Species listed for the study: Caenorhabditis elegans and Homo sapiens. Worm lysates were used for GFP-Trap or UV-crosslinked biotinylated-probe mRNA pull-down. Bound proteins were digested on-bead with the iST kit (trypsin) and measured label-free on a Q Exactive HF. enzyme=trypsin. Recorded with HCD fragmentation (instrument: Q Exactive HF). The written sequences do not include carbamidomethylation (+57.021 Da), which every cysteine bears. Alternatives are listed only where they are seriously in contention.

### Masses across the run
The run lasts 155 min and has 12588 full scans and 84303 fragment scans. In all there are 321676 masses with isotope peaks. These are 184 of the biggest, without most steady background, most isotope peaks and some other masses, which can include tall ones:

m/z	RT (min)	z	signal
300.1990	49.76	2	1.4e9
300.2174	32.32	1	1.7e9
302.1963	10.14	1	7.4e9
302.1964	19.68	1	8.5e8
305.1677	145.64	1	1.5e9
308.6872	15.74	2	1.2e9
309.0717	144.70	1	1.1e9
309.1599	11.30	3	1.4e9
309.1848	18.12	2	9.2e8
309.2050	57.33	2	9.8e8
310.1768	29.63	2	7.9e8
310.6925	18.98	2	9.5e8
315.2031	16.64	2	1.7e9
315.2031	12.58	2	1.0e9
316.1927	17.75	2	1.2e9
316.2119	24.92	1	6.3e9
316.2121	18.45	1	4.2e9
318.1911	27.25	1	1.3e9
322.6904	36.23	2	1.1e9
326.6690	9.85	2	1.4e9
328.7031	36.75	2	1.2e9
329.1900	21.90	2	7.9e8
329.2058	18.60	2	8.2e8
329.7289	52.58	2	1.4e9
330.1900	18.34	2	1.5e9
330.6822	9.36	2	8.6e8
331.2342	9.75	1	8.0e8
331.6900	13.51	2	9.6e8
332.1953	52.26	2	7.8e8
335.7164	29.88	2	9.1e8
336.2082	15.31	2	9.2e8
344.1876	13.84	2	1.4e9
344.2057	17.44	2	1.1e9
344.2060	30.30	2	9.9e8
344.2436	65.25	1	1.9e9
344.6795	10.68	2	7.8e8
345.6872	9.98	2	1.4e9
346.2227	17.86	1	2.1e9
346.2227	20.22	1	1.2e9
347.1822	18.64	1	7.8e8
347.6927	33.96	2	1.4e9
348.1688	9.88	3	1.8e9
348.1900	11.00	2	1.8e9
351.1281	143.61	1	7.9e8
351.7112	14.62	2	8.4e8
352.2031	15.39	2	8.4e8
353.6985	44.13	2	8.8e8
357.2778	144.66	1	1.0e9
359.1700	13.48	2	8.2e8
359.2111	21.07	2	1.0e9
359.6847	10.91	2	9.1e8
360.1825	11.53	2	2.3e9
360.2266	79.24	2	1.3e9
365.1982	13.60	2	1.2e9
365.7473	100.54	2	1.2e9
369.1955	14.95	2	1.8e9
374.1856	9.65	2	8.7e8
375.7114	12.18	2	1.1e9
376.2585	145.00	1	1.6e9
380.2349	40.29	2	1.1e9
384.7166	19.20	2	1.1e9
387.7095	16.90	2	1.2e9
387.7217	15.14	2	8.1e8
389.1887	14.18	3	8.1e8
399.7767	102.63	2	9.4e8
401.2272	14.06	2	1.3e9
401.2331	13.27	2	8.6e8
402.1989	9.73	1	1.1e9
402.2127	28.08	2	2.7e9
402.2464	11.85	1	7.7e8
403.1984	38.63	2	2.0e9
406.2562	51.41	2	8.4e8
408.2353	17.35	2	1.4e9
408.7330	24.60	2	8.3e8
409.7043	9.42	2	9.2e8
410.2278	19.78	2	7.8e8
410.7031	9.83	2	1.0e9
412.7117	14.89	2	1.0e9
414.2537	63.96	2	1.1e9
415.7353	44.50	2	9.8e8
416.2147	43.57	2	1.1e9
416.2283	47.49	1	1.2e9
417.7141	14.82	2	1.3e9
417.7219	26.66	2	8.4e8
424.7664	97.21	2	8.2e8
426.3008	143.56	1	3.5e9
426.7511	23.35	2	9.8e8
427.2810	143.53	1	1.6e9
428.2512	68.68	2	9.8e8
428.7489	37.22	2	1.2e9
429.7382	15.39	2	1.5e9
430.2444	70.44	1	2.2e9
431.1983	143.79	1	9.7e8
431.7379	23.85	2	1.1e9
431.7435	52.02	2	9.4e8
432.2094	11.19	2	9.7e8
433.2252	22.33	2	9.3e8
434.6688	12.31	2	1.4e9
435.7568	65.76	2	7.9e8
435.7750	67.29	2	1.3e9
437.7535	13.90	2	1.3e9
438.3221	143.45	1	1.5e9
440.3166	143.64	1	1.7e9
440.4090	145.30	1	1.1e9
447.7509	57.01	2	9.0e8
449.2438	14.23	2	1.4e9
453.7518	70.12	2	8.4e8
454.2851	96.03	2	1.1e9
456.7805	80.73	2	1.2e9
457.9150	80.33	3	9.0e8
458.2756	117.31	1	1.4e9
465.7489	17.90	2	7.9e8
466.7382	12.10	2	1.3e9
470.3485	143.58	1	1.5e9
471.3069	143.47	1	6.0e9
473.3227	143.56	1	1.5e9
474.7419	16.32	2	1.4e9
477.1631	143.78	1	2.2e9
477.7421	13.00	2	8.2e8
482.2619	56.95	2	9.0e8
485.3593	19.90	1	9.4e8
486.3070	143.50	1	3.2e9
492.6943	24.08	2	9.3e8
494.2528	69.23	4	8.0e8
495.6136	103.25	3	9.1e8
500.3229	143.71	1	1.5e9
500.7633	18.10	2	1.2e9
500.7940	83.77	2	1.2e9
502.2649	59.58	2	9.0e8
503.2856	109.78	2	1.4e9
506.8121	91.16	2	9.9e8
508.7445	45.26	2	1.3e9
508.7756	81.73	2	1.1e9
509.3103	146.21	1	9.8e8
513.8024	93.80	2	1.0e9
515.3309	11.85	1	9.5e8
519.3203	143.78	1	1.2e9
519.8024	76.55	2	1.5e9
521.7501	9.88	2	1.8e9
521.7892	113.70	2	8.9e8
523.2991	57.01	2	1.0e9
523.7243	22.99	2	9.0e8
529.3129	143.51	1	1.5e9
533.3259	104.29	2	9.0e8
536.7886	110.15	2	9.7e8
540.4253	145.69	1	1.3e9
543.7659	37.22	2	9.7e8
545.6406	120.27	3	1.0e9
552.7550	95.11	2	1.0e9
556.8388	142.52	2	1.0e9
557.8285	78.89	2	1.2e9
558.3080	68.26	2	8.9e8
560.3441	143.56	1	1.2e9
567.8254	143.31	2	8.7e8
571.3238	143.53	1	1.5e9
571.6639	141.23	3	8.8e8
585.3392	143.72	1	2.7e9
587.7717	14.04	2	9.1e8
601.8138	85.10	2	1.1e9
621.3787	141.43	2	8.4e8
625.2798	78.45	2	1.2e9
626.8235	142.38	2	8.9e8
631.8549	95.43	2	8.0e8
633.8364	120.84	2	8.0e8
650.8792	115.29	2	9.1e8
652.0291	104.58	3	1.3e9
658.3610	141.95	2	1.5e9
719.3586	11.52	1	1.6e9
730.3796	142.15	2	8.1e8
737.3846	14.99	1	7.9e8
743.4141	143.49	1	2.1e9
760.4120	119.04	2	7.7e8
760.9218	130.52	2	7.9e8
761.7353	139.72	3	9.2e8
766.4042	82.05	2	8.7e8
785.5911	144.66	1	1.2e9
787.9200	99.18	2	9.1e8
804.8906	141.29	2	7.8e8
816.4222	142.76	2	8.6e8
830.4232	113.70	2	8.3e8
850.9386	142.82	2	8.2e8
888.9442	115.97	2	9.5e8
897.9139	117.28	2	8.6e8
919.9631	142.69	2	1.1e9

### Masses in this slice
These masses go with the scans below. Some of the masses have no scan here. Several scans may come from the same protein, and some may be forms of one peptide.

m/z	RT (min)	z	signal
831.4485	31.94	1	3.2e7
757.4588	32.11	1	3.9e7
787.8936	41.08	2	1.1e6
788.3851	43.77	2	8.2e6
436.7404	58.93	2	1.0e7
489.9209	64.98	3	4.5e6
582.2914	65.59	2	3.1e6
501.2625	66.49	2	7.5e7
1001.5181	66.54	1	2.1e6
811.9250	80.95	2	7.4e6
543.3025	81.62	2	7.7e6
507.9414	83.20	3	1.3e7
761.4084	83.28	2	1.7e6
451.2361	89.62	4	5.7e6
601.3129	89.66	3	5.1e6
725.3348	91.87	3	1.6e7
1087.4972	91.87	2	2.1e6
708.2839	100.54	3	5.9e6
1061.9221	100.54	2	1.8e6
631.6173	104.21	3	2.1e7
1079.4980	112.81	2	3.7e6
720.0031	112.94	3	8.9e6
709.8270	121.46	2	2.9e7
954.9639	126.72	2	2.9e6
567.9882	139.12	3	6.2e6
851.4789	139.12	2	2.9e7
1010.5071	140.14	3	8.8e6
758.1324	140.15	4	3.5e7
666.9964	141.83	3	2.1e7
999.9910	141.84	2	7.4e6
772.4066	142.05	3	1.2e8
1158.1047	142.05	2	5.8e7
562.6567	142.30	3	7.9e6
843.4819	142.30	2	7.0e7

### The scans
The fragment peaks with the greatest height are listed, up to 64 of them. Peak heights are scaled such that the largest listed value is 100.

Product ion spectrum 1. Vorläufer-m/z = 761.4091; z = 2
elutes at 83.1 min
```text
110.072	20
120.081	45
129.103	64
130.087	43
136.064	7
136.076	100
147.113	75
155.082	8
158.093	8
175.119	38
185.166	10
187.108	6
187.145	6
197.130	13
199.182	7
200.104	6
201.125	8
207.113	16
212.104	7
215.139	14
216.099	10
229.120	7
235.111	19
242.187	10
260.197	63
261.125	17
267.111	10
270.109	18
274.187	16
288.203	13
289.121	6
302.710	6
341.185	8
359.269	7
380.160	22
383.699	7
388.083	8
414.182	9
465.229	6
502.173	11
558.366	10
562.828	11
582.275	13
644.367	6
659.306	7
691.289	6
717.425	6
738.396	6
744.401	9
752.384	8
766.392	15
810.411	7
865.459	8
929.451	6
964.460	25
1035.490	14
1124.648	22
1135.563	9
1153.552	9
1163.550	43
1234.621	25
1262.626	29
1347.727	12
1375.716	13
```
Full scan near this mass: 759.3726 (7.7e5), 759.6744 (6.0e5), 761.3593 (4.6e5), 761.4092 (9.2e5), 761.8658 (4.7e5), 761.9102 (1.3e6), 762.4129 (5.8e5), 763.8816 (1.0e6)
Matched peaks:
- y1, 147.113
- y2, 260.197
- y3, 359.269
- y5, 558.366
- y10, 1124.648
- y10++, 562.828
- y11++, 644.367
- b2, 235.111
- b6, 752.384
- b8, 964.460
- b9, 1035.490
- b10, 1163.550
- b10++, 582.275
- b11, 1262.626
- b12, 1375.716
- y1-H2O, 129.103
- y1-NH3, 130.087
- y2-H2O, 242.187
- b3-H2O, 380.160
- a2, 207.113
- a10, 1135.563
- AQ internal, 200.104
- YP internal, 261.125
- Imm-F, 120.081
- Imm-Y, 136.076
Hits:
* FSYPTRPDAQVLK	confident
From: p-GlycoProtein related (pgp-6, Q22656)

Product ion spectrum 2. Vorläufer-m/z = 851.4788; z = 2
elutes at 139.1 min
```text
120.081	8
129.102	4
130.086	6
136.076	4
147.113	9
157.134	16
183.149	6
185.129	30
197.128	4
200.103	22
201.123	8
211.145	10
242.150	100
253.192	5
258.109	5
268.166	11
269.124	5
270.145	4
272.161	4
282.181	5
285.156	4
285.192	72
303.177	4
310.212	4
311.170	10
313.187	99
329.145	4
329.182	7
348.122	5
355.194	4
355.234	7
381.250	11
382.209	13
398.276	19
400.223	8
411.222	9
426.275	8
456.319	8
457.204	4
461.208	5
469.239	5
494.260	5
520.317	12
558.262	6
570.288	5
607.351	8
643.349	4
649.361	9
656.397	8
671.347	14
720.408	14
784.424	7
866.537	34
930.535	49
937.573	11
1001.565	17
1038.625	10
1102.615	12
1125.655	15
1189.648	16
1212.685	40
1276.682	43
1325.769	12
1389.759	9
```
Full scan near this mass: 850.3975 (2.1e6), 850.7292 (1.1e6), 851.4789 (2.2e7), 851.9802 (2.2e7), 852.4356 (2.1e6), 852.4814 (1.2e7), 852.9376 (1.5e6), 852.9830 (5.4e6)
Matched peaks:
- y1, 147.113
- y4, 520.317
- y5, 649.361
- y8, 930.535
- y9, 1001.565
- y10, 1102.615
- y11, 1189.648
- y12, 1276.682
- y13, 1389.759
- b2, 185.129
- b3, 242.150
- b4, 313.187
- b5, 426.275
- y1-H2O, 129.102
- y1-NH3, 130.086
- y4-CH4SO, 456.319
- y6-CH4SO, 656.397
- y8-CH4SO, 866.537
- y9-CH4SO, 937.573
- y10-CH4SO, 1038.625
- y11-CH4SO, 1125.655
- y12-CH4SO, 1212.685
- y13-CH4SO, 1325.769
- a2, 157.134
- a4, 285.192
- a5, 398.276
- PI-CO internal, 183.149
- AGA internal, 200.103
- IS internal, 201.123
- PI internal, 211.145
- TAP internal, 270.145
- AIS internal, 272.161
- API internal, 282.181
- GAIS internal, 329.182
- AEM[Oxidation] internal, 348.122
- PIAE internal, 411.222
- IAEM[Oxidation] internal, 461.208
- PIAEM[Oxidation] internal, 558.262
- PIAEM[Oxidation]L internal, 671.347
Hits:
* LAGAISSTAPIAEM[Oxidation]LIK	confident
From: p-GlycoProtein related (pgp-6, Q22656)

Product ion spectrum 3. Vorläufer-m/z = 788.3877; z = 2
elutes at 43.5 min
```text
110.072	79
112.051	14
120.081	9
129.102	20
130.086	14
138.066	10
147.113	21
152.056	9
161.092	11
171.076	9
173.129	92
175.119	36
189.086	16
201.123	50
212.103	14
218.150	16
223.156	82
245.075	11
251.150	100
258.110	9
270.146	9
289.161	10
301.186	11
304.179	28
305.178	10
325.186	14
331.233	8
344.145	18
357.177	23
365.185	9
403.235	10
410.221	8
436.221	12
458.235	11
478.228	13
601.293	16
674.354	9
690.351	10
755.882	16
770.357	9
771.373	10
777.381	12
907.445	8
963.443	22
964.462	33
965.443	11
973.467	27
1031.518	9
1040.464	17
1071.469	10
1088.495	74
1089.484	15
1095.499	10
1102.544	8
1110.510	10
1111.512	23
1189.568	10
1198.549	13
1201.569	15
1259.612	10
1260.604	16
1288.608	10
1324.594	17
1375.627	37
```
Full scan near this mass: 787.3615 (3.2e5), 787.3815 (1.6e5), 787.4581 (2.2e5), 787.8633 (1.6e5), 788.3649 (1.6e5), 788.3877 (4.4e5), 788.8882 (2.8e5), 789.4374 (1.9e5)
Matched peaks:
- y1, 175.119
- y8, 973.467
- y9, 1088.495
- y10, 1201.569
- y10++, 601.293
- y11, 1288.608
- b2, 201.123
- y8-H2O++, 478.228
- y9-NH3, 1071.469
- b3-H2O, 270.146
- b4-H2O, 357.177
- a2, 173.129
Hits:
* TVSSLN[Deamidated]GQQQEVER	confident
From: a variant or close relative of p-GlycoProtein related (pgp-6, Q22656)

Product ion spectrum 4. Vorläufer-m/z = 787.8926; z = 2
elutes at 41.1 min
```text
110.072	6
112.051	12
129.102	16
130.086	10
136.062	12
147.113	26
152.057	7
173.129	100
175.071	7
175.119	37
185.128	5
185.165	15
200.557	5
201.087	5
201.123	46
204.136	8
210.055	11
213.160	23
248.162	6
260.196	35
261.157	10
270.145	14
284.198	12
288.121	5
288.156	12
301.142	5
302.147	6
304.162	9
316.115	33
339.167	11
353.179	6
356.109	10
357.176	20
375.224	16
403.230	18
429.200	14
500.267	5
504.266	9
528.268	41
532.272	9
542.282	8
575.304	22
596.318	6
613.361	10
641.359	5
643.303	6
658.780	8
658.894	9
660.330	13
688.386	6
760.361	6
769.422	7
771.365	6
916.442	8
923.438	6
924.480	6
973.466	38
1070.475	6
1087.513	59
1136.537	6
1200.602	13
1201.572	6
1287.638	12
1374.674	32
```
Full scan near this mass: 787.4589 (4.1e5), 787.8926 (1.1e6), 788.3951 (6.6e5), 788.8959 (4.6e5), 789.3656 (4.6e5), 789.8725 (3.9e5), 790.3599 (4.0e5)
Against scan 3, this peptide measures about 0.99 Da lighter. Recurring here: scan 3's b2, y1 and y8. Moved by the same mass: that scan's y9 to 1087.513, y10 to 1200.602, y11 to 1287.638.
Matched peaks:
- y1, 175.119
- y2, 304.162
- y3, 403.230
- y4, 532.272
- y5, 660.330
- y7, 916.442
- y8, 973.466
- y9, 1087.513
- y10, 1200.602
- y11, 1287.638
- y12, 1374.674
- b2, 201.123
- b3, 288.156
- y5-NH3, 643.303
- y6-NH3, 771.365
- y9-NH3, 1070.475
- b3-H2O, 270.145
- b4-H2O, 357.176
- a2, 173.129
- SS internal, 175.071
Hits:
* TVSSLNGQQQEVER	confident
From: a variant or close relative of p-GlycoProtein related (pgp-6, Q22656)

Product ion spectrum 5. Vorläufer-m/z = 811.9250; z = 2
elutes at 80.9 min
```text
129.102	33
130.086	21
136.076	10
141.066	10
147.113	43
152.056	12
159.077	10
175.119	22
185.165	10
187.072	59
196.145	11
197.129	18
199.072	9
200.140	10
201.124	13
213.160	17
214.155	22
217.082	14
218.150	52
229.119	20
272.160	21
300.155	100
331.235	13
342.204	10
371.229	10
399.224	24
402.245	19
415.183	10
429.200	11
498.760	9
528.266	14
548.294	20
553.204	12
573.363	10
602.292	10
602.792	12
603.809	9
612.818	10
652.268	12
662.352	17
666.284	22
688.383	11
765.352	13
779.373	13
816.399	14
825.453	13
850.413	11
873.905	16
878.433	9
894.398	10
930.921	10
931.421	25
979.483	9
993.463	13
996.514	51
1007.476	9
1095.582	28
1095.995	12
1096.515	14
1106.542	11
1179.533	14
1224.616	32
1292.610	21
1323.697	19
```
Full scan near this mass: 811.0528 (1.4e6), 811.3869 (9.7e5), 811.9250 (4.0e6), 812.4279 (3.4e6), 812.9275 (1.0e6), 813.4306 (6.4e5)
Matched peaks:
- y1, 147.113
- y2, 218.150
- y3, 331.235
- y5, 573.363
- y6, 688.383
- y7, 825.453
- y9, 996.514
- y9++, 498.760
- y10, 1095.582
- y10++, 548.294
- y11, 1224.616
- y11++, 612.818
- y12, 1323.697
- y12++, 662.352
- b2, 187.072
- b3, 300.155
- b4, 399.224
- b5, 528.266
- b11, 1179.533
- b12, 1292.610
- y1-H2O, 129.102
- y1-NH3, 130.086
- y2-H2O, 200.140
- y2-NH3, 201.124
- y9-NH3, 979.483
- y11-H2O++, 603.809
- a2, 159.077
- a3, 272.160
- a4, 371.229
- IV-CO internal, 185.165
- IV internal, 213.160
- VE internal, 229.119
- EIV internal, 342.204
Hits:
* GEIVEVGNHDELIAK	confident
From: p-GlycoProtein related (pgp-6, Q22656)

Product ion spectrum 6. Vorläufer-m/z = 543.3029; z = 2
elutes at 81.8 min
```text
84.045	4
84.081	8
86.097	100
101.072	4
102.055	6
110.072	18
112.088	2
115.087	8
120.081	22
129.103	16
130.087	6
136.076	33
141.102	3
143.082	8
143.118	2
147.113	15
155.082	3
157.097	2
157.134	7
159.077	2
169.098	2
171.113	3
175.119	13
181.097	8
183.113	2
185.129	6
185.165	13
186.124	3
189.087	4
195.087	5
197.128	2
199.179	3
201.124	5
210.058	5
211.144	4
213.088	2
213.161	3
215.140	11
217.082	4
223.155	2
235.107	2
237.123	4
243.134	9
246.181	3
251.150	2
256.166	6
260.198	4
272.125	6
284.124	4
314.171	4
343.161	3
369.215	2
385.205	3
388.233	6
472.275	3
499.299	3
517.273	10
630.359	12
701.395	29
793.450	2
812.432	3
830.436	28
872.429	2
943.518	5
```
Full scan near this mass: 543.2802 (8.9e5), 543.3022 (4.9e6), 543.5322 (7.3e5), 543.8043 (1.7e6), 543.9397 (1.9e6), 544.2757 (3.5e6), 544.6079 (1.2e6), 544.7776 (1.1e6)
Matched peaks:
- y1, 175.119
- y3, 388.233
- y4, 517.273
- y5, 630.359
- y6, 701.395
- y7, 830.436
- y8, 943.518
- b2, 143.082
- b3, 256.166
- b4, 385.205
- y7-H2O, 812.432
- a2, 115.087
- AI-CO internal, 157.134
- AI internal, 185.129
- IE-CO internal, 215.140
- IE internal, 243.134
- AIE internal, 314.171
- ENV internal, 343.161
- Imm-E-H2O, 84.045
- Imm-L/I, 86.097
- Imm-E, 102.055
- Imm-R-NH3, 112.088
Hits:
* AAIEALENVR	confident
From: a variant or close relative of p-GlycoProtein related (pgp-6, Q22656)

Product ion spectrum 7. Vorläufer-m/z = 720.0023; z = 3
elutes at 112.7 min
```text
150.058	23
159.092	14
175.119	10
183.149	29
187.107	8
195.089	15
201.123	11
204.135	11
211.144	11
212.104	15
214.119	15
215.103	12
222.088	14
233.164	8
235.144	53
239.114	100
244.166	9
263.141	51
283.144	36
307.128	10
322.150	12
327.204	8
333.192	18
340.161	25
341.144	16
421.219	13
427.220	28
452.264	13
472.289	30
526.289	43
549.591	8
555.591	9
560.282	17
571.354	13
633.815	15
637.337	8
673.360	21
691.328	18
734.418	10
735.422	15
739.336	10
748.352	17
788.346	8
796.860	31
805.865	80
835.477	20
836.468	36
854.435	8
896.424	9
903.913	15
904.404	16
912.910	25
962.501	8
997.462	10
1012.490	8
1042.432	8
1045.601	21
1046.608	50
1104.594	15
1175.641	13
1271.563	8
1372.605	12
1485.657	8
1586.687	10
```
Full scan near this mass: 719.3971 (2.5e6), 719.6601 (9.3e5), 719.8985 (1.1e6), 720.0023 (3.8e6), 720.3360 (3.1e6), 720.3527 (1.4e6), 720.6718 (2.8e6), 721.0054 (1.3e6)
Matched peaks:
- y1, 150.058
- y2, 263.141
- b2, 239.114
- b3, 340.161
- b9, 854.435
- b12++, 560.282
- b13++, 633.815
- b14++, 691.328
- b15++, 748.352
- b16++, 805.865
- b18++, 912.910
- b3-H2O, 322.150
- b4-H2O, 421.219
- b16-H2O++, 796.860
- b18-H2O++, 903.913
- b18-NH3++, 904.404
Hits:
* THTVTSGVAHGAFDNDVDALM	confident
From: Propionyl-CoA carboxylase beta chain, mitochondrial (pccb-1, Q20676)

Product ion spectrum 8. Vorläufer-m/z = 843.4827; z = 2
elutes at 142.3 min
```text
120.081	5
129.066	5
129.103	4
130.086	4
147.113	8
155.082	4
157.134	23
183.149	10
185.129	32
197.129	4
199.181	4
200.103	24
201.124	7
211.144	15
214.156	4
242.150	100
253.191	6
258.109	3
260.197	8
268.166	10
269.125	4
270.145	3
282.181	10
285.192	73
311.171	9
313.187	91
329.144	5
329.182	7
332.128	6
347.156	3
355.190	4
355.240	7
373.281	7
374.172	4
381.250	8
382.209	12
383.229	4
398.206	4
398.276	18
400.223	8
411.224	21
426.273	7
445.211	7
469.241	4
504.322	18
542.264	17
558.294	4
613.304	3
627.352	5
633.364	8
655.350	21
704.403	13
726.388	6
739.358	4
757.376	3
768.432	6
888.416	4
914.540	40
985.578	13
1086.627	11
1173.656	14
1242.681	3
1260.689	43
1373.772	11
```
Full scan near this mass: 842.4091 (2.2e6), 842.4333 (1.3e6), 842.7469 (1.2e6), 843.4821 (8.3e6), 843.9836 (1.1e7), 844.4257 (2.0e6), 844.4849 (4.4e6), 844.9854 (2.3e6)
Relative to scan 2, the neutral mass is about 15.99 Da lighter. Shared peaks include scan 2's b2, b3, b4, b5 and y1. Moved by the same mass: that scan's y4 to 504.322, y5 to 633.364, y8 to 914.540, y9 to 985.578, y10 to 1086.627.
Matched peaks:
- y1, 147.113
- y2, 260.197
- y3, 373.281
- y4, 504.322
- y5, 633.364
- y6, 704.403
- y8, 914.540
- y9, 985.578
- y10, 1086.627
- y11, 1173.656
- y12, 1260.689
- y13, 1373.772
- b2, 185.129
- b3, 242.150
- b4, 313.187
- b5, 426.273
- y1-H2O, 129.103
- y1-NH3, 130.086
- y12-H2O, 1242.681
- a2, 157.134
- a3, 214.156
- a4, 285.192
- a5, 398.276
- AG internal, 129.066
- PI-CO internal, 183.149
- AGA internal, 200.103
- IS internal, 201.124
- PI internal, 211.144
- TAP internal, 270.145
- API internal, 282.181
- GAIS internal, 329.182
- AEM internal, 332.128
- SSTA internal, 347.156
- EML internal, 374.172
- TAPI internal, 383.229
- PIAE internal, 411.224
- IAEM internal, 445.211
- PIAEM internal, 542.264
- PIAEML internal, 655.350
Hits:
* LAGAISSTAPIAEMLIK	confident
From: p-GlycoProtein related (pgp-6, Q22656)

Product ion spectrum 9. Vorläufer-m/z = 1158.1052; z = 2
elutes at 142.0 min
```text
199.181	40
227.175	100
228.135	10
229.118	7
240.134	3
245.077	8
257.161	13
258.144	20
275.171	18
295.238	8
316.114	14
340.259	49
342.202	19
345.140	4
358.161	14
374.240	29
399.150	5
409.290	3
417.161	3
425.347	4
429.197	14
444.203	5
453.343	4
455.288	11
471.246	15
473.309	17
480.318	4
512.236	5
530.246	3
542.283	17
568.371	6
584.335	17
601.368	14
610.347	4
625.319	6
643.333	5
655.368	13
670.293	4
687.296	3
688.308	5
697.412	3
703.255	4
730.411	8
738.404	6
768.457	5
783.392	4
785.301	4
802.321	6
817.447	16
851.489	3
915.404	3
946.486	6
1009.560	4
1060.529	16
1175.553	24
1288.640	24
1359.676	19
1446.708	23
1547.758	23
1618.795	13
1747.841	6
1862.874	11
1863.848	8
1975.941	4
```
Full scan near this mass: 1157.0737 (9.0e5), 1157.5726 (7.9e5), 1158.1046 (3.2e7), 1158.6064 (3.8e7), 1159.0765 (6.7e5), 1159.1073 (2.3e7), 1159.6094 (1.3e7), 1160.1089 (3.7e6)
Matched peaks:
- y2, 275.171
- y3, 374.240
- y4, 473.309
- y5, 601.368
- y6, 730.411
- y7, 817.447
- y8, 946.486
- y9, 1060.529
- y10, 1175.553
- y11, 1288.640
- y12, 1359.676
- y13, 1446.708
- y14, 1547.758
- y15, 1618.795
- y16, 1747.841
- y17, 1862.874
- y18, 1975.941
- b2, 227.175
- b3, 340.259
- b4, 453.343
- b5, 568.371
- b6, 697.412
- b7, 768.457
- y2-H2O, 257.161
- y2-NH3, 258.144
- y5-NH3, 584.335
- b8-H2O, 851.489
- b10-H2O, 1009.560
- a2, 199.181
- a4, 425.347
- QV internal, 228.135
- LD internal, 229.118
- DE internal, 245.077
- DEA internal, 316.114
- LLD internal, 342.202
- SEQ internal, 345.140
- LDE internal, 358.161
- DEAT internal, 417.161
- LDEA internal, 429.197
- LLLD internal, 455.288
- LLDE internal, 471.246
Hits:
* ILLLDEATSALDNESEQVVQK	confident
From: p-GlycoProtein related (pgp-6, Q22656)

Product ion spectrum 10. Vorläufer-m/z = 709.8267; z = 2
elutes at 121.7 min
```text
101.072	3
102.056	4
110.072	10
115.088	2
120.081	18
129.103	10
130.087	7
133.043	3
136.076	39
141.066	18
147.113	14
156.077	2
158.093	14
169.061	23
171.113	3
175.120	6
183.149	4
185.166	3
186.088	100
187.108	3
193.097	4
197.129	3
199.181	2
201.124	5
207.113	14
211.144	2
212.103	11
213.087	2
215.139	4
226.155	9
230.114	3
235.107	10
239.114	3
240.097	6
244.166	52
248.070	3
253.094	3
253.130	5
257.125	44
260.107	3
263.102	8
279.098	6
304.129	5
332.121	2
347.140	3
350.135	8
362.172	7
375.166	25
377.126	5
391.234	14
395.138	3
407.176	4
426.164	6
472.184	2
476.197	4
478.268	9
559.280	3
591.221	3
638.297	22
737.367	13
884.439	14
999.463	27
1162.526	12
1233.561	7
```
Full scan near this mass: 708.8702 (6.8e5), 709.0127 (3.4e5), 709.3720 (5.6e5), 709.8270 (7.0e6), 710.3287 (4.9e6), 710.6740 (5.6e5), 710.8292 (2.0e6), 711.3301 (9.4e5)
Matched peaks:
- y1, 147.113
- y2, 244.166
- y3, 391.234
- y4, 478.268
- y5, 638.297
- y6, 737.367
- y7, 884.439
- y8, 999.463
- y9, 1162.526
- y10, 1233.561
- b2, 186.088
- b3, 257.125
- y1-H2O, 129.103
- y1-NH3, 130.087
- y2-H2O, 226.155
- b2-NH3, 169.061
- b3-H2O, 239.114
- b3-NH3, 240.097
- a2, 158.093
- AY-CO internal, 207.113
- AY internal, 235.107
- CS internal, 248.070
- VC internal, 260.107
- DF internal, 263.102
- YD internal, 279.098
- VCS internal, 347.140
- AYD internal, 350.135
- DFV internal, 362.172
- CSF-H2O internal, 377.126
- CSF internal, 395.138
- FVC internal, 407.176
- YDF internal, 426.164
- Imm-F, 120.081
- Imm-C(cam), 133.043
- Imm-Y, 136.076
Hits:
* ANAYDFVCSFPK	confident
From: p-GlycoProtein related (pgp-6, Q22656)

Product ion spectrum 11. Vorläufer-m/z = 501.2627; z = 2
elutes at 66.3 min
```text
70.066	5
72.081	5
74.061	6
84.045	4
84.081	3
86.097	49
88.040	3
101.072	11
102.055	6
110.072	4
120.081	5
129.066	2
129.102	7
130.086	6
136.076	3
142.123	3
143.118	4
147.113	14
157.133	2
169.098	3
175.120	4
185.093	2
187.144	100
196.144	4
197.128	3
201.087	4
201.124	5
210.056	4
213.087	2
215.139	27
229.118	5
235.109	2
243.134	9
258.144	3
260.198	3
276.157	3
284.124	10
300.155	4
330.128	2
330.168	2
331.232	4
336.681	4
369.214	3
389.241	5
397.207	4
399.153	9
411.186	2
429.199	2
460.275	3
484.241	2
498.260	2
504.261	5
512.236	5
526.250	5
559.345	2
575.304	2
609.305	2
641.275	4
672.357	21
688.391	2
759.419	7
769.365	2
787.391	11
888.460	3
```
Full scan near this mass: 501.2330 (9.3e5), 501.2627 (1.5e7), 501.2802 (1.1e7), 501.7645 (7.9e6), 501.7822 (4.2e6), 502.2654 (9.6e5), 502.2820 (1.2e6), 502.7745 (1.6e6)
Matched peaks:
- y1, 147.113
- y2, 276.157
- y3, 389.241
- y4, 504.261
- y5, 575.304
- y6, 672.357
- y6++, 336.681
- y7, 787.391
- b2, 215.139
- b3, 330.168
- b5, 498.260
- y1-H2O, 129.102
- y1-NH3, 130.086
- y2-H2O, 258.144
- y7-H2O, 769.365
- b2-H2O, 197.128
- a1, 74.061
- a2, 187.144
- PA internal, 169.098
- DP-CO internal, 185.093
- ID-CO internal, 201.124
- DP internal, 213.087
- ID internal, 229.118
- DPA internal, 284.124
- ADL internal, 300.155
- IDPA internal, 397.207
- DPAD internal, 399.153
- ADLE internal, 429.199
- PADLE internal, 526.250
- Imm-P, 70.066
- Imm-E-H2O, 84.045
- Imm-K-NH3, 84.081
- Imm-L/I, 86.097
- Imm-D, 88.040
- Imm-E, 102.055
Hits:
* TIDPADLEK	confident
From: p-GlycoProtein related (pgp-6, Q22656)
Looks chimeric with: IEAEVEALK, 2+, precursor 501.28. Ions: b2 243.134, y2 260.198, y3 331.232, y4 460.275, y5 559.345, y6 688.391

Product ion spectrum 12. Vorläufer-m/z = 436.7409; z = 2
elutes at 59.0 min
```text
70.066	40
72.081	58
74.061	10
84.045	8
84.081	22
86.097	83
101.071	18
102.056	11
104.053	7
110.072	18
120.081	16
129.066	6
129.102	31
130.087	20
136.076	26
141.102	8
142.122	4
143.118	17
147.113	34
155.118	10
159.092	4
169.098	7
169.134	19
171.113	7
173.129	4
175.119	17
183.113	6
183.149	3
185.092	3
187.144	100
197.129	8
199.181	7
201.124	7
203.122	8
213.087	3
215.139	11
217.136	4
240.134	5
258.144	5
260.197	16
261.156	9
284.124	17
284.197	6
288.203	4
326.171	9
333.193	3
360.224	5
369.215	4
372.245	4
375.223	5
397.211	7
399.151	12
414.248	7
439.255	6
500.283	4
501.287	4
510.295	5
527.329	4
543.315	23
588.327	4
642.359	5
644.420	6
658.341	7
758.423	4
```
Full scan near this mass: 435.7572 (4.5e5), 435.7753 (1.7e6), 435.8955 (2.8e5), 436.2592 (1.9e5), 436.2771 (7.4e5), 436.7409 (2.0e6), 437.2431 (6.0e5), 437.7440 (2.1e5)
Matched peaks:
- y1, 147.113
- y2, 260.197
- y3, 375.223
- y5, 543.315
- y6, 658.341
- b2, 215.139
- y1-H2O, 129.102
- y1-NH3, 130.087
- b2-H2O, 197.129
- a1, 74.061
- a2, 187.144
- PA-CO internal, 141.102
- PA internal, 169.098
- DP-CO internal, 185.092
- DP internal, 213.087
- DPA internal, 284.124
- IDP internal, 326.171
- IDPA internal, 397.211
- DPAD internal, 399.151
- Imm-P, 70.066
- Imm-K-NH3, 84.081
- Imm-L/I, 86.097
Hits:
* TIDPADLK	confident
From: a variant or close relative of p-GlycoProtein related (pgp-6, Q22656)

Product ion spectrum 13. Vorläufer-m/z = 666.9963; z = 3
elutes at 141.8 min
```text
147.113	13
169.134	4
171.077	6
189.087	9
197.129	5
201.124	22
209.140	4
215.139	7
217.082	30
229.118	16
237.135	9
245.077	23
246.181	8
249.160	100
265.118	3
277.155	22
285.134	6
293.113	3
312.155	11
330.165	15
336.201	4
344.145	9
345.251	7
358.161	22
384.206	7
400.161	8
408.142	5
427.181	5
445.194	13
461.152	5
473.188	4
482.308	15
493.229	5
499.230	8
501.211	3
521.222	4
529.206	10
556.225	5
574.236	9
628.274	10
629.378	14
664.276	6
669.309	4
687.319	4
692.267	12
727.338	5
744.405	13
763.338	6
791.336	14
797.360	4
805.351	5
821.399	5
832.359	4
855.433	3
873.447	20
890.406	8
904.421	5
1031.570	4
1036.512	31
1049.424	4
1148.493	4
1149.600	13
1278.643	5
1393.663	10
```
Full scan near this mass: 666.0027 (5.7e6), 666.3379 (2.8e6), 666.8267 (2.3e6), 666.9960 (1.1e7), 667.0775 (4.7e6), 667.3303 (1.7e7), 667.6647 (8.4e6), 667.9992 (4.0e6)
Matched peaks:
- y1, 147.113
- y2, 246.181
- y3, 345.251
- y4, 482.308
- y5, 629.378
- y6, 744.405
- y7, 873.447
- y8, 1036.512
- y9, 1149.600
- y10, 1278.643
- y11, 1393.663
- b2, 277.155
- b4, 493.229
- y7-H2O, 855.433
- a2, 249.160
- TD-CO internal, 189.087
- LT-H2O internal, 197.129
- DI-CO internal, 201.124
- HV-CO internal, 209.140
- LT internal, 215.139
- TD internal, 217.082
- DI internal, 229.118
- HV internal, 237.135
- DE internal, 245.077
- YE-CO internal, 265.118
- FH internal, 285.134
- YE internal, 293.113
- LTD-H2O internal, 312.155
- LTD internal, 330.165
- HVV internal, 336.201
- DID internal, 344.145
- IDE internal, 358.161
- FHV internal, 384.206
- DFH internal, 400.161
- YED internal, 408.142
- TDID internal, 445.194
- DIDE internal, 473.188
- DFHV internal, 499.230
- DELY internal, 521.222
- EDFH internal, 529.206
Hits:
* YLTDIDELYEDFHVVK	confident
From: ATPase asna-1 (asna-1, P30632)

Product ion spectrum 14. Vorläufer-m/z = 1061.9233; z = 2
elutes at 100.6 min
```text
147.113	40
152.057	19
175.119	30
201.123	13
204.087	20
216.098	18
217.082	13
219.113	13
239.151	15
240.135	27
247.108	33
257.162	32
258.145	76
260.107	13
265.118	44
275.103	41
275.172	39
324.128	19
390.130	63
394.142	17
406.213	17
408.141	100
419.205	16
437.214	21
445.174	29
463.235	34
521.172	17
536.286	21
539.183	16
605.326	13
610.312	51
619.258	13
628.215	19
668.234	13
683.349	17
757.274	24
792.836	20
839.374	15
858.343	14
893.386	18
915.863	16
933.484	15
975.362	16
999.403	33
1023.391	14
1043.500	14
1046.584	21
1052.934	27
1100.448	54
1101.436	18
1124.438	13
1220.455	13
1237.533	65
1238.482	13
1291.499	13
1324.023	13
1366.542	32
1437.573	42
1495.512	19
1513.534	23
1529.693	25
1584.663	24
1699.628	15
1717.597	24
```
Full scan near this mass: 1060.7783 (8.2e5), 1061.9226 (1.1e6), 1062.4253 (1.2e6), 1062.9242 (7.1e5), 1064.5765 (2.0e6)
Matched peaks:
- y1, 147.113
- y2, 275.172
- y3, 406.213
- y4, 463.235
- y5, 610.312
- y7, 839.374
- y8, 999.403
- y9, 1100.448
- y10++, 619.258
- y11, 1366.542
- y12, 1437.573
- y13, 1584.663
- y13++, 792.836
- y14++, 858.343
- y15++, 915.863
- b3, 408.141
- b4, 539.183
- b8, 1023.391
- b9, 1124.438
- b12, 1513.534
- y2-H2O, 257.162
- y2-NH3, 258.145
- b2-H2O, 275.103
- b3-H2O, 390.130
- b4-H2O, 521.172
- b5-H2O, 668.234
- b12-H2O, 1495.512
- b14-H2O, 1699.628
- a2, 265.118
- FA internal, 219.113
- MQ internal, 260.107
- DMF internal, 394.142
Hits:
* EYDMFAEHTCNDFGMQK	confident
From: Propionyl-CoA carboxylase beta chain, mitochondrial (pccb-1, Q20676)

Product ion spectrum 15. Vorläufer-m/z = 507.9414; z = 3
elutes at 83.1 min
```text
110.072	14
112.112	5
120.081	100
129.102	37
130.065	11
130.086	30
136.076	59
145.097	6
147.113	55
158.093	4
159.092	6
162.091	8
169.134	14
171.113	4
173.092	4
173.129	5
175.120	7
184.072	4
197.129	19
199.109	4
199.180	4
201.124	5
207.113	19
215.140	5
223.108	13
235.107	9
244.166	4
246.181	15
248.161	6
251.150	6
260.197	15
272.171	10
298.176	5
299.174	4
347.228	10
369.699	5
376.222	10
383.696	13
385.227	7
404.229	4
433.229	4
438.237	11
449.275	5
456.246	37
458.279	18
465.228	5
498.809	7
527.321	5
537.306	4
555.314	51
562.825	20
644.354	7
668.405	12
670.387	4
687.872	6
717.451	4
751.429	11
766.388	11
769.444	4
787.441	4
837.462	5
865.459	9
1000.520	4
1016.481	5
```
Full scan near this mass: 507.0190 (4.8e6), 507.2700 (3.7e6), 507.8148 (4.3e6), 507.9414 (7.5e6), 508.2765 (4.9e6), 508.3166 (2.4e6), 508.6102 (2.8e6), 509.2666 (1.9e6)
The same neutral mass as scan 1, at another charge and at about the same time. Shared peaks include that scan's b2, y1, y2, y10++ and y11++.
Matched peaks:
- y1, 147.113
- y2, 260.197
- y4++, 244.166
- y10++, 562.825
- y11++, 644.354
- y12++, 687.872
- b2, 235.107
- y1-H2O, 129.102
- y1-NH3, 130.086
- a2, 207.113
- AQV internal, 299.174
- Imm-F, 120.081
- Imm-Y, 136.076
Hits:
* FSYPTRPDAQVLK	confident
From: p-GlycoProtein related (pgp-6, Q22656)

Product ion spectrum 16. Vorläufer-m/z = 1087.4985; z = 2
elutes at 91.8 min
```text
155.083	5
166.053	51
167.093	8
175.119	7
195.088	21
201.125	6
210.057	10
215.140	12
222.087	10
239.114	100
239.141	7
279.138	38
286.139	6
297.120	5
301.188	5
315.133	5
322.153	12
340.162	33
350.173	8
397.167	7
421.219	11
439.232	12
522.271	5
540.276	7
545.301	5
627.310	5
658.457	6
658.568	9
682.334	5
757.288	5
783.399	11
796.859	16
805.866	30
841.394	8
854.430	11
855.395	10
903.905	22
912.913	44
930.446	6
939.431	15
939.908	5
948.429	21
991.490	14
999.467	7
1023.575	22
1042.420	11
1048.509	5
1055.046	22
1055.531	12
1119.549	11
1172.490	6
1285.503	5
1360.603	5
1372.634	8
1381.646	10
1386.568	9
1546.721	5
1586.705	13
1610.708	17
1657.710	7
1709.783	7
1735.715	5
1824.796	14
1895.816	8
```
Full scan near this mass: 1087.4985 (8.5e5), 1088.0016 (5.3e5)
Compared with scan 7, the neutral mass is about 16.00 Da heavier. The peaks in common include that scan's b2, b3, b9, b16++ and b18++. Moved by the same mass: scan 7's y1 to 166.053, y2 to 279.138.
Matched peaks:
- y1, 166.053
- y2, 279.138
- y3, 350.173
- b2, 239.114
- b3, 340.162
- b4, 439.232
- b5, 540.276
- b6, 627.310
- b8, 783.399
- b9, 854.430
- b10, 991.490
- b11, 1048.509
- b12, 1119.549
- b14, 1381.646
- b16, 1610.708
- b16++, 805.866
- b17, 1709.783
- b17++, 855.395
- b18, 1824.796
- b18++, 912.913
- b19, 1895.816
- b19++, 948.429
- y2-CH4SO, 215.140
- b3-H2O, 322.153
- b4-H2O, 421.219
- b5-H2O, 522.271
- b14-H2O++, 682.334
- b16-H2O++, 796.859
- b18-H2O++, 903.905
- b19-H2O++, 939.431
- b19-NH3++, 939.908
- HG-CO internal, 167.093
- HG internal, 195.088
- TV internal, 201.125
- VDA internal, 286.139
Hits:
* THTVTSGVAHGAFDNDVDALM[Oxidation]	confident
From: Propionyl-CoA carboxylase beta chain, mitochondrial (pccb-1, Q20676)

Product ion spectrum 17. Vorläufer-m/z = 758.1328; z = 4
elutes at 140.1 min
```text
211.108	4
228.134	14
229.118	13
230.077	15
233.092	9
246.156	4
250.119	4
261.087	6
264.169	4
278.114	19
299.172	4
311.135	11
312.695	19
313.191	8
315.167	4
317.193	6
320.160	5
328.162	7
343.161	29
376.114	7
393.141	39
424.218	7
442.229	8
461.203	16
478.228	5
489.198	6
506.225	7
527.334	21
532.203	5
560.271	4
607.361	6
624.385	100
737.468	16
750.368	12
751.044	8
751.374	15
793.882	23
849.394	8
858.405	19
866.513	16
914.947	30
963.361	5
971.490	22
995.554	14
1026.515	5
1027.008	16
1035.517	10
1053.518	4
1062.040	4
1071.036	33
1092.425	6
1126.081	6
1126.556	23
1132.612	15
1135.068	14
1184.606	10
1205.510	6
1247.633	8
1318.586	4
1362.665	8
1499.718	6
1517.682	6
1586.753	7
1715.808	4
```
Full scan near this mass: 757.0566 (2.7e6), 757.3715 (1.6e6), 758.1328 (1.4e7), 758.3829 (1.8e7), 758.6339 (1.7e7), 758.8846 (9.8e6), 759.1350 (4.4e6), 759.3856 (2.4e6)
Matched peaks:
- y2, 246.156
- y3, 317.193
- y5, 527.334
- y5++, 264.169
- y6, 624.385
- y6++, 312.695
- y7, 737.468
- y8, 866.513
- y9, 995.554
- y10, 1132.612
- y11, 1247.633
- y12, 1362.665
- y13, 1499.718
- y13++, 750.368
- y14, 1586.753
- y14++, 793.882
- y15, 1715.808
- y15++, 858.405
- y16++, 914.947
- y17++, 971.490
- y18++, 1035.517
- y19++, 1071.036
- y20++, 1135.068
- y21++, 1184.606
- b3, 320.160
- y6-NH3, 607.361
- y15-H2O++, 849.394
- y18-H2O++, 1026.515
- y18-NH3++, 1027.008
- y19-H2O++, 1062.040
- y20-NH3++, 1126.556
- b5-NH3, 532.203
- VQ internal, 228.134
- DL internal, 229.118
- ND internal, 230.077
- YN-CO internal, 250.119
- YN internal, 278.114
- VQA internal, 299.172
- QAQ internal, 328.162
- NDL internal, 343.161
- YND internal, 393.141
- NDLV internal, 442.229
- YNDL internal, 506.225
Hits:
* GVYNDLVQAQLLESHDDHEELPPLAAR	confident
From: p-GlycoProtein related (pgp-6, Q22656)

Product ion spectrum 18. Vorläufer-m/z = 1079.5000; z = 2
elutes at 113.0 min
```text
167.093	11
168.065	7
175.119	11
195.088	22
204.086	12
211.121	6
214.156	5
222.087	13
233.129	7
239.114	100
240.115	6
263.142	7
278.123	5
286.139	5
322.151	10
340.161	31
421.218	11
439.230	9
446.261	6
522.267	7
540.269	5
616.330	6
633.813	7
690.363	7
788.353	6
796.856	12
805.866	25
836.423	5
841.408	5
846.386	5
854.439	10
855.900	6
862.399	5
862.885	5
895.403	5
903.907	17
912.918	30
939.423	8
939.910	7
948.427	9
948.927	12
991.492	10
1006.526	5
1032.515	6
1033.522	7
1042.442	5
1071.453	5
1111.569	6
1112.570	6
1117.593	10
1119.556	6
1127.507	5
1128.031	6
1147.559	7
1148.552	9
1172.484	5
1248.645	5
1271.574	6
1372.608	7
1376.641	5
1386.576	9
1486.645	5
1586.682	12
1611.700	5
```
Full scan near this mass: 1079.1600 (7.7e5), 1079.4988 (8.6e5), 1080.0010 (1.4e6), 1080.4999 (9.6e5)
Same neutral mass as scan 7, at another charge and at about the same time. Shared peaks include scan 7's b2, b3, b9, b13++, b16++, b18++ and y2.
Matched peaks:
- y2, 263.142
- b2, 239.114
- b3, 340.161
- b4, 439.230
- b5, 540.269
- b9, 854.439
- b10, 991.492
- b12, 1119.556
- b13++, 633.813
- b16++, 805.866
- b18++, 912.918
- b19++, 948.427
- b3-H2O, 322.151
- b4-H2O, 421.218
- b5-H2O, 522.267
- b9-H2O, 836.423
- b16-H2O++, 796.856
- b17-H2O++, 846.386
- b18-H2O++, 903.907
- b19-H2O++, 939.423
- b19-NH3++, 939.910
- a2, 211.121
- HG-CO internal, 167.093
- HG internal, 195.088
- VDA internal, 286.139
- b19++ iso1, 948.927
Hits:
* THTVTSGVAHGAFDNDVDALM	confident
From: Propionyl-CoA carboxylase beta chain, mitochondrial (pccb-1, Q20676)

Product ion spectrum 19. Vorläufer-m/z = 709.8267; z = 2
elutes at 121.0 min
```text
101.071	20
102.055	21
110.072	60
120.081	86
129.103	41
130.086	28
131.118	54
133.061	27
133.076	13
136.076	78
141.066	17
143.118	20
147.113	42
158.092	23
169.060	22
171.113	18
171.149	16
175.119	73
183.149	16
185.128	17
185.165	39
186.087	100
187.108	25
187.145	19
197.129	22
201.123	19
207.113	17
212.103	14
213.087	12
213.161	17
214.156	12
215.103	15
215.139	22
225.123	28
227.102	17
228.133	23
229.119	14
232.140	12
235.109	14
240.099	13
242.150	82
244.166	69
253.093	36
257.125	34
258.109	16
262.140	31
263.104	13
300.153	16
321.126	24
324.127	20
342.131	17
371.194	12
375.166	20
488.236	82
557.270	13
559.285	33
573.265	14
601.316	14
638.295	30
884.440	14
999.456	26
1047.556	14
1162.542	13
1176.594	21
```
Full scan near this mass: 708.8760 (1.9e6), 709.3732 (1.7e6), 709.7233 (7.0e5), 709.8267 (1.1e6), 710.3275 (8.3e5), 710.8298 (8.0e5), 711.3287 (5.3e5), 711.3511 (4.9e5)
The same precursor as scan 10. Recurring here: that scan's b2, b3, y1, y2, y5, y7 and y8.
Matched peaks:
- y1, 147.113
- y2, 244.166
- y5, 638.295
- y7, 884.440
- y8, 999.456
- b2, 186.087
- b3, 257.125
- y1-H2O, 129.103
- y1-NH3, 130.086
- b2-NH3, 169.060
- b3-NH3, 240.099
- a2, 158.092
- Imm-F, 120.081
- Imm-Y, 136.076
Hits:
* ANAYDFVCSFPK	confident
From: p-GlycoProtein related (pgp-6, Q22656)

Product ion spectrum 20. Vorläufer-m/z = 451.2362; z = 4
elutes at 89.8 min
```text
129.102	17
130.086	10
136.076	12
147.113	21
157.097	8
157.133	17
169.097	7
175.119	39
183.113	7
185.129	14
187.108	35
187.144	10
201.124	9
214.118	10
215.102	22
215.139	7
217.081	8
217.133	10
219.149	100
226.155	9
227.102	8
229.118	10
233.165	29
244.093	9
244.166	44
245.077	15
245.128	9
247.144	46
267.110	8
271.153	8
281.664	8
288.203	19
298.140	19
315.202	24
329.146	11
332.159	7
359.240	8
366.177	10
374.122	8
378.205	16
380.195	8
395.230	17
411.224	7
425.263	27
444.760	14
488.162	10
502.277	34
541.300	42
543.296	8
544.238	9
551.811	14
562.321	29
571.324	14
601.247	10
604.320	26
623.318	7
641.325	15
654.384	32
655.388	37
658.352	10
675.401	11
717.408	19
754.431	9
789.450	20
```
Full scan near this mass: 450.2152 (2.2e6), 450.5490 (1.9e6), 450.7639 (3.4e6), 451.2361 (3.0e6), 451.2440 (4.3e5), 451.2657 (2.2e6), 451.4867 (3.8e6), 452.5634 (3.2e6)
Matched peaks:
- y1, 175.119
- y2, 288.203
- y3, 425.263
- y4, 562.321
- y4++, 281.664
- y5, 675.401
- y6, 789.450
- y6++, 395.230
- y7++, 444.760
- y8++, 502.277
- y9++, 551.811
- b2, 229.118
- b5, 601.247
- y9-NH3++, 543.296
- a2, 201.124
- DVN internal, 329.146
- DEE internal, 374.122
- DEEN internal, 488.162
Hits:
* IDEENVVDVNLHHLR	confident
From: a variant or close relative of p-GlycoProtein related (pgp-6, Q22656)

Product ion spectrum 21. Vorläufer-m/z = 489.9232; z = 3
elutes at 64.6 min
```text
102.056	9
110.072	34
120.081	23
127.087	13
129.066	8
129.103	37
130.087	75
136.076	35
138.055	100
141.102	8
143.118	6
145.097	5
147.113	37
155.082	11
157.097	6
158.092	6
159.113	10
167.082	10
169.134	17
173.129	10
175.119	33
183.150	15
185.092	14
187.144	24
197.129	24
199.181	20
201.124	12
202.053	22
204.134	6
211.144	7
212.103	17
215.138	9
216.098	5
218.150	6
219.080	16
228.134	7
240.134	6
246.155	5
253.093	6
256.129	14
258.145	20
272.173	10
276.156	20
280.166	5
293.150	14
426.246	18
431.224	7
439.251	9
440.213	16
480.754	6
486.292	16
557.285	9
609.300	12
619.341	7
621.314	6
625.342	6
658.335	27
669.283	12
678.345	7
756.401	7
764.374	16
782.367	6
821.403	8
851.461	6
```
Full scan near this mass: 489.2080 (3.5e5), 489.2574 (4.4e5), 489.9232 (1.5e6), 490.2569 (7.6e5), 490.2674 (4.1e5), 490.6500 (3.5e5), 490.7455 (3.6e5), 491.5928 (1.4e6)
Matched peaks:
- y1, 147.113
- y2, 276.156
- y4, 486.292
- y7, 851.461
- y11++, 625.342
- b2, 219.080
- y1-H2O, 129.103
- y1-NH3, 130.087
- y2-H2O, 258.145
- b2-CH4SO, 155.082
- Imm-E, 102.056
- Imm-H, 110.072
Hits:
* AM[Oxidation]PSLTHVEPIEK	fairly confident
From: Isoform b of Beta-lactamase-like protein 2 homolog (Y53F4B.39, Q95Q18-2)

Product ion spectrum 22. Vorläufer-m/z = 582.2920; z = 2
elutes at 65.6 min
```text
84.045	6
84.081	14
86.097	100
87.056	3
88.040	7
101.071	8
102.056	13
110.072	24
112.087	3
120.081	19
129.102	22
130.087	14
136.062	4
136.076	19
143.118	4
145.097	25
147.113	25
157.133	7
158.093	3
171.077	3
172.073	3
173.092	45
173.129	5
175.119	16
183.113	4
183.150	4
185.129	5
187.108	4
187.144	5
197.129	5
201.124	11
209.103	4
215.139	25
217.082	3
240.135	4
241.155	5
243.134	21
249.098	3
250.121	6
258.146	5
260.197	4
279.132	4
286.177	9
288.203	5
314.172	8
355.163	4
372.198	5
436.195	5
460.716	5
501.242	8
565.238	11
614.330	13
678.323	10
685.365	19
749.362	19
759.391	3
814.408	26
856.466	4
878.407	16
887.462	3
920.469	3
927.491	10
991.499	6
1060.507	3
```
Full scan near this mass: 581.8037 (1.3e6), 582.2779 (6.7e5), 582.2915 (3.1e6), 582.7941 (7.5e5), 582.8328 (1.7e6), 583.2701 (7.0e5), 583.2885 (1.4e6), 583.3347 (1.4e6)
Matched peaks:
- y1, 175.119
- y3, 436.195
- y4, 565.238
- y5, 678.323
- y6, 749.362
- y7, 878.407
- y8, 991.499
- b2, 173.092
- b3, 286.177
- y1-NH3, 158.093
- y3-CH4SO, 372.198
- y4-CH4SO, 501.242
- y5-CH4SO, 614.330
- y6-CH4SO, 685.365
- y7-CH4SO, 814.408
- y8-CH4SO, 927.491
- a2, 145.097
- AIE internal, 314.172
- Imm-E-H2O, 84.045
- Imm-L/I, 86.097
- Imm-N, 87.056
- Imm-E, 102.056
- Imm-R-NH3, 112.087
Hits:
* TAIEALENM[Oxidation]R	confident
From: a variant or close relative of p-GlycoProtein related (pgp-6, Q22656)

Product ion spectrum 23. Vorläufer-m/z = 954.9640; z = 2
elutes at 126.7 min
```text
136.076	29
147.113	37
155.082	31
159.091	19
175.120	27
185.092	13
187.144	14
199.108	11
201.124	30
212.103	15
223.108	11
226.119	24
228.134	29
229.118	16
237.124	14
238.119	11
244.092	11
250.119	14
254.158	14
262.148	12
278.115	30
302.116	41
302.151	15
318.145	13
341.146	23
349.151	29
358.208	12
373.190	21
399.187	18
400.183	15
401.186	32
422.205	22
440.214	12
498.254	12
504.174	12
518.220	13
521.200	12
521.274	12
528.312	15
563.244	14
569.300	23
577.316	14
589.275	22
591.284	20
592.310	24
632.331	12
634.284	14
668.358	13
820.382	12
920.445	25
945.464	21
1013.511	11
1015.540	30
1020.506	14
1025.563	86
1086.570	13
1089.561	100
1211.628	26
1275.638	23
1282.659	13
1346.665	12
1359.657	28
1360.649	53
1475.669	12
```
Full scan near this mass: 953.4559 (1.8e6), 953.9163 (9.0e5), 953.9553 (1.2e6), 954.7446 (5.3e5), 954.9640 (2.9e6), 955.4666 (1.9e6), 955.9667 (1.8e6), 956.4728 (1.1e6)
Matched peaks:
- y1, 147.113
- y4, 422.205
- y5, 521.274
- y6, 592.310
- y11, 1089.561
- y12, 1275.638
- y13, 1346.665
- b4, 400.183
- b5, 563.244
- b6, 634.284
- y2-NH3, 201.124
- y4-CH4SO, 358.208
- y6-CH4SO, 528.312
- y11-CH4SO, 1025.563
- AVM[Oxidation] internal, 318.145
- NYA internal, 349.151
- PTAE internal, 399.187
- PTAEV internal, 498.254
- Imm-Y, 136.076
- Imm-W, 159.091
Hits:
* GDINYAWPTAEVAVM[Oxidation]GAK	fairly confident
From: Propionyl-CoA carboxylase beta chain, mitochondrial (pccb-1, Q20676)

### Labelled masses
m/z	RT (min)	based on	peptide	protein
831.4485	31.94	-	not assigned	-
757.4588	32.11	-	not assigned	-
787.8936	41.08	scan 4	TVSSLNGQQQEVER	a variant or close relative of pgp-6
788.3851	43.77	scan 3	TVSSLN[Deamidated]GQQQEVER	a variant or close relative of pgp-6
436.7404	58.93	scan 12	TIDPADLK	a variant or close relative of pgp-6
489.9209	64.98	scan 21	AM[Oxidation]PSLTHVEPIEK	Y53F4B.39
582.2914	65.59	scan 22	TAIEALENM[Oxidation]R	a variant or close relative of pgp-6
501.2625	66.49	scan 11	TIDPADLEK	pgp-6
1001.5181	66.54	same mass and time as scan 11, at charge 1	TIDPADLEK	pgp-6
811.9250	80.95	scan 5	GEIVEVGNHDELIAK	pgp-6
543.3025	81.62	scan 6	AAIEALENVR	a variant or close relative of pgp-6
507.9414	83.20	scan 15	FSYPTRPDAQVLK	pgp-6
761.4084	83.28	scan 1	FSYPTRPDAQVLK	pgp-6
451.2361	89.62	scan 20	IDEENVVDVNLHHLR	a variant or close relative of pgp-6
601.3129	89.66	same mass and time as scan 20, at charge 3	IDEENVVDVNLHHLR	a variant or close relative of pgp-6
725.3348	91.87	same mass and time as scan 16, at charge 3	THTVTSGVAHGAFDNDVDALM[Oxidation]	pccb-1
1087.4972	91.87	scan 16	THTVTSGVAHGAFDNDVDALM[Oxidation]	pccb-1
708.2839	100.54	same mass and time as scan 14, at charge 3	EYDMFAEHTCNDFGMQK	pccb-1
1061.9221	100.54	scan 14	EYDMFAEHTCNDFGMQK	pccb-1
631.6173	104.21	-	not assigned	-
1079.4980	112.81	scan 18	THTVTSGVAHGAFDNDVDALM	pccb-1
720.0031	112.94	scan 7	THTVTSGVAHGAFDNDVDALM	pccb-1
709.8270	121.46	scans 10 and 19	ANAYDFVCSFPK	pgp-6
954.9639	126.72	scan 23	GDINYAWPTAEVAVM[Oxidation]GAK	pccb-1
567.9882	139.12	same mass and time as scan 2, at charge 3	LAGAISSTAPIAEM[Oxidation]LIK	pgp-6
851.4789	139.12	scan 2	LAGAISSTAPIAEM[Oxidation]LIK	pgp-6
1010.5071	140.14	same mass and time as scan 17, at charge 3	GVYNDLVQAQLLESHDDHEELPPLAAR	pgp-6
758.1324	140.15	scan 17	GVYNDLVQAQLLESHDDHEELPPLAAR	pgp-6
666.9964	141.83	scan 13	YLTDIDELYEDFHVVK	asna-1
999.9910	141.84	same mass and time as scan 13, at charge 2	YLTDIDELYEDFHVVK	asna-1
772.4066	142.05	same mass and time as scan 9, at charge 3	ILLLDEATSALDNESEQVVQK	pgp-6
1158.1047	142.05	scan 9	ILLLDEATSALDNESEQVVQK	pgp-6
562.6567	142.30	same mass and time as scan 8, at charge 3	LAGAISSTAPIAEMLIK	pgp-6
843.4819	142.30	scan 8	LAGAISSTAPIAEMLIK	pgp-6

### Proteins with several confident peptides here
- Scans 1, 2, 3, 4, 5, 6, 8, 9, 10, 11, 12, 15, 17, 19, 20 and 22: 12 peptides of p-GlycoProtein related (pgp-6, Q22656) or of its close relatives.
- Scans 7, 14, 16, 18 and 23: 3 peptides of Propionyl-CoA carboxylase beta chain, mitochondrial (pccb-1, Q20676). These scans cover residues 79-95, 245-265 and 445-462 of its 536 residues.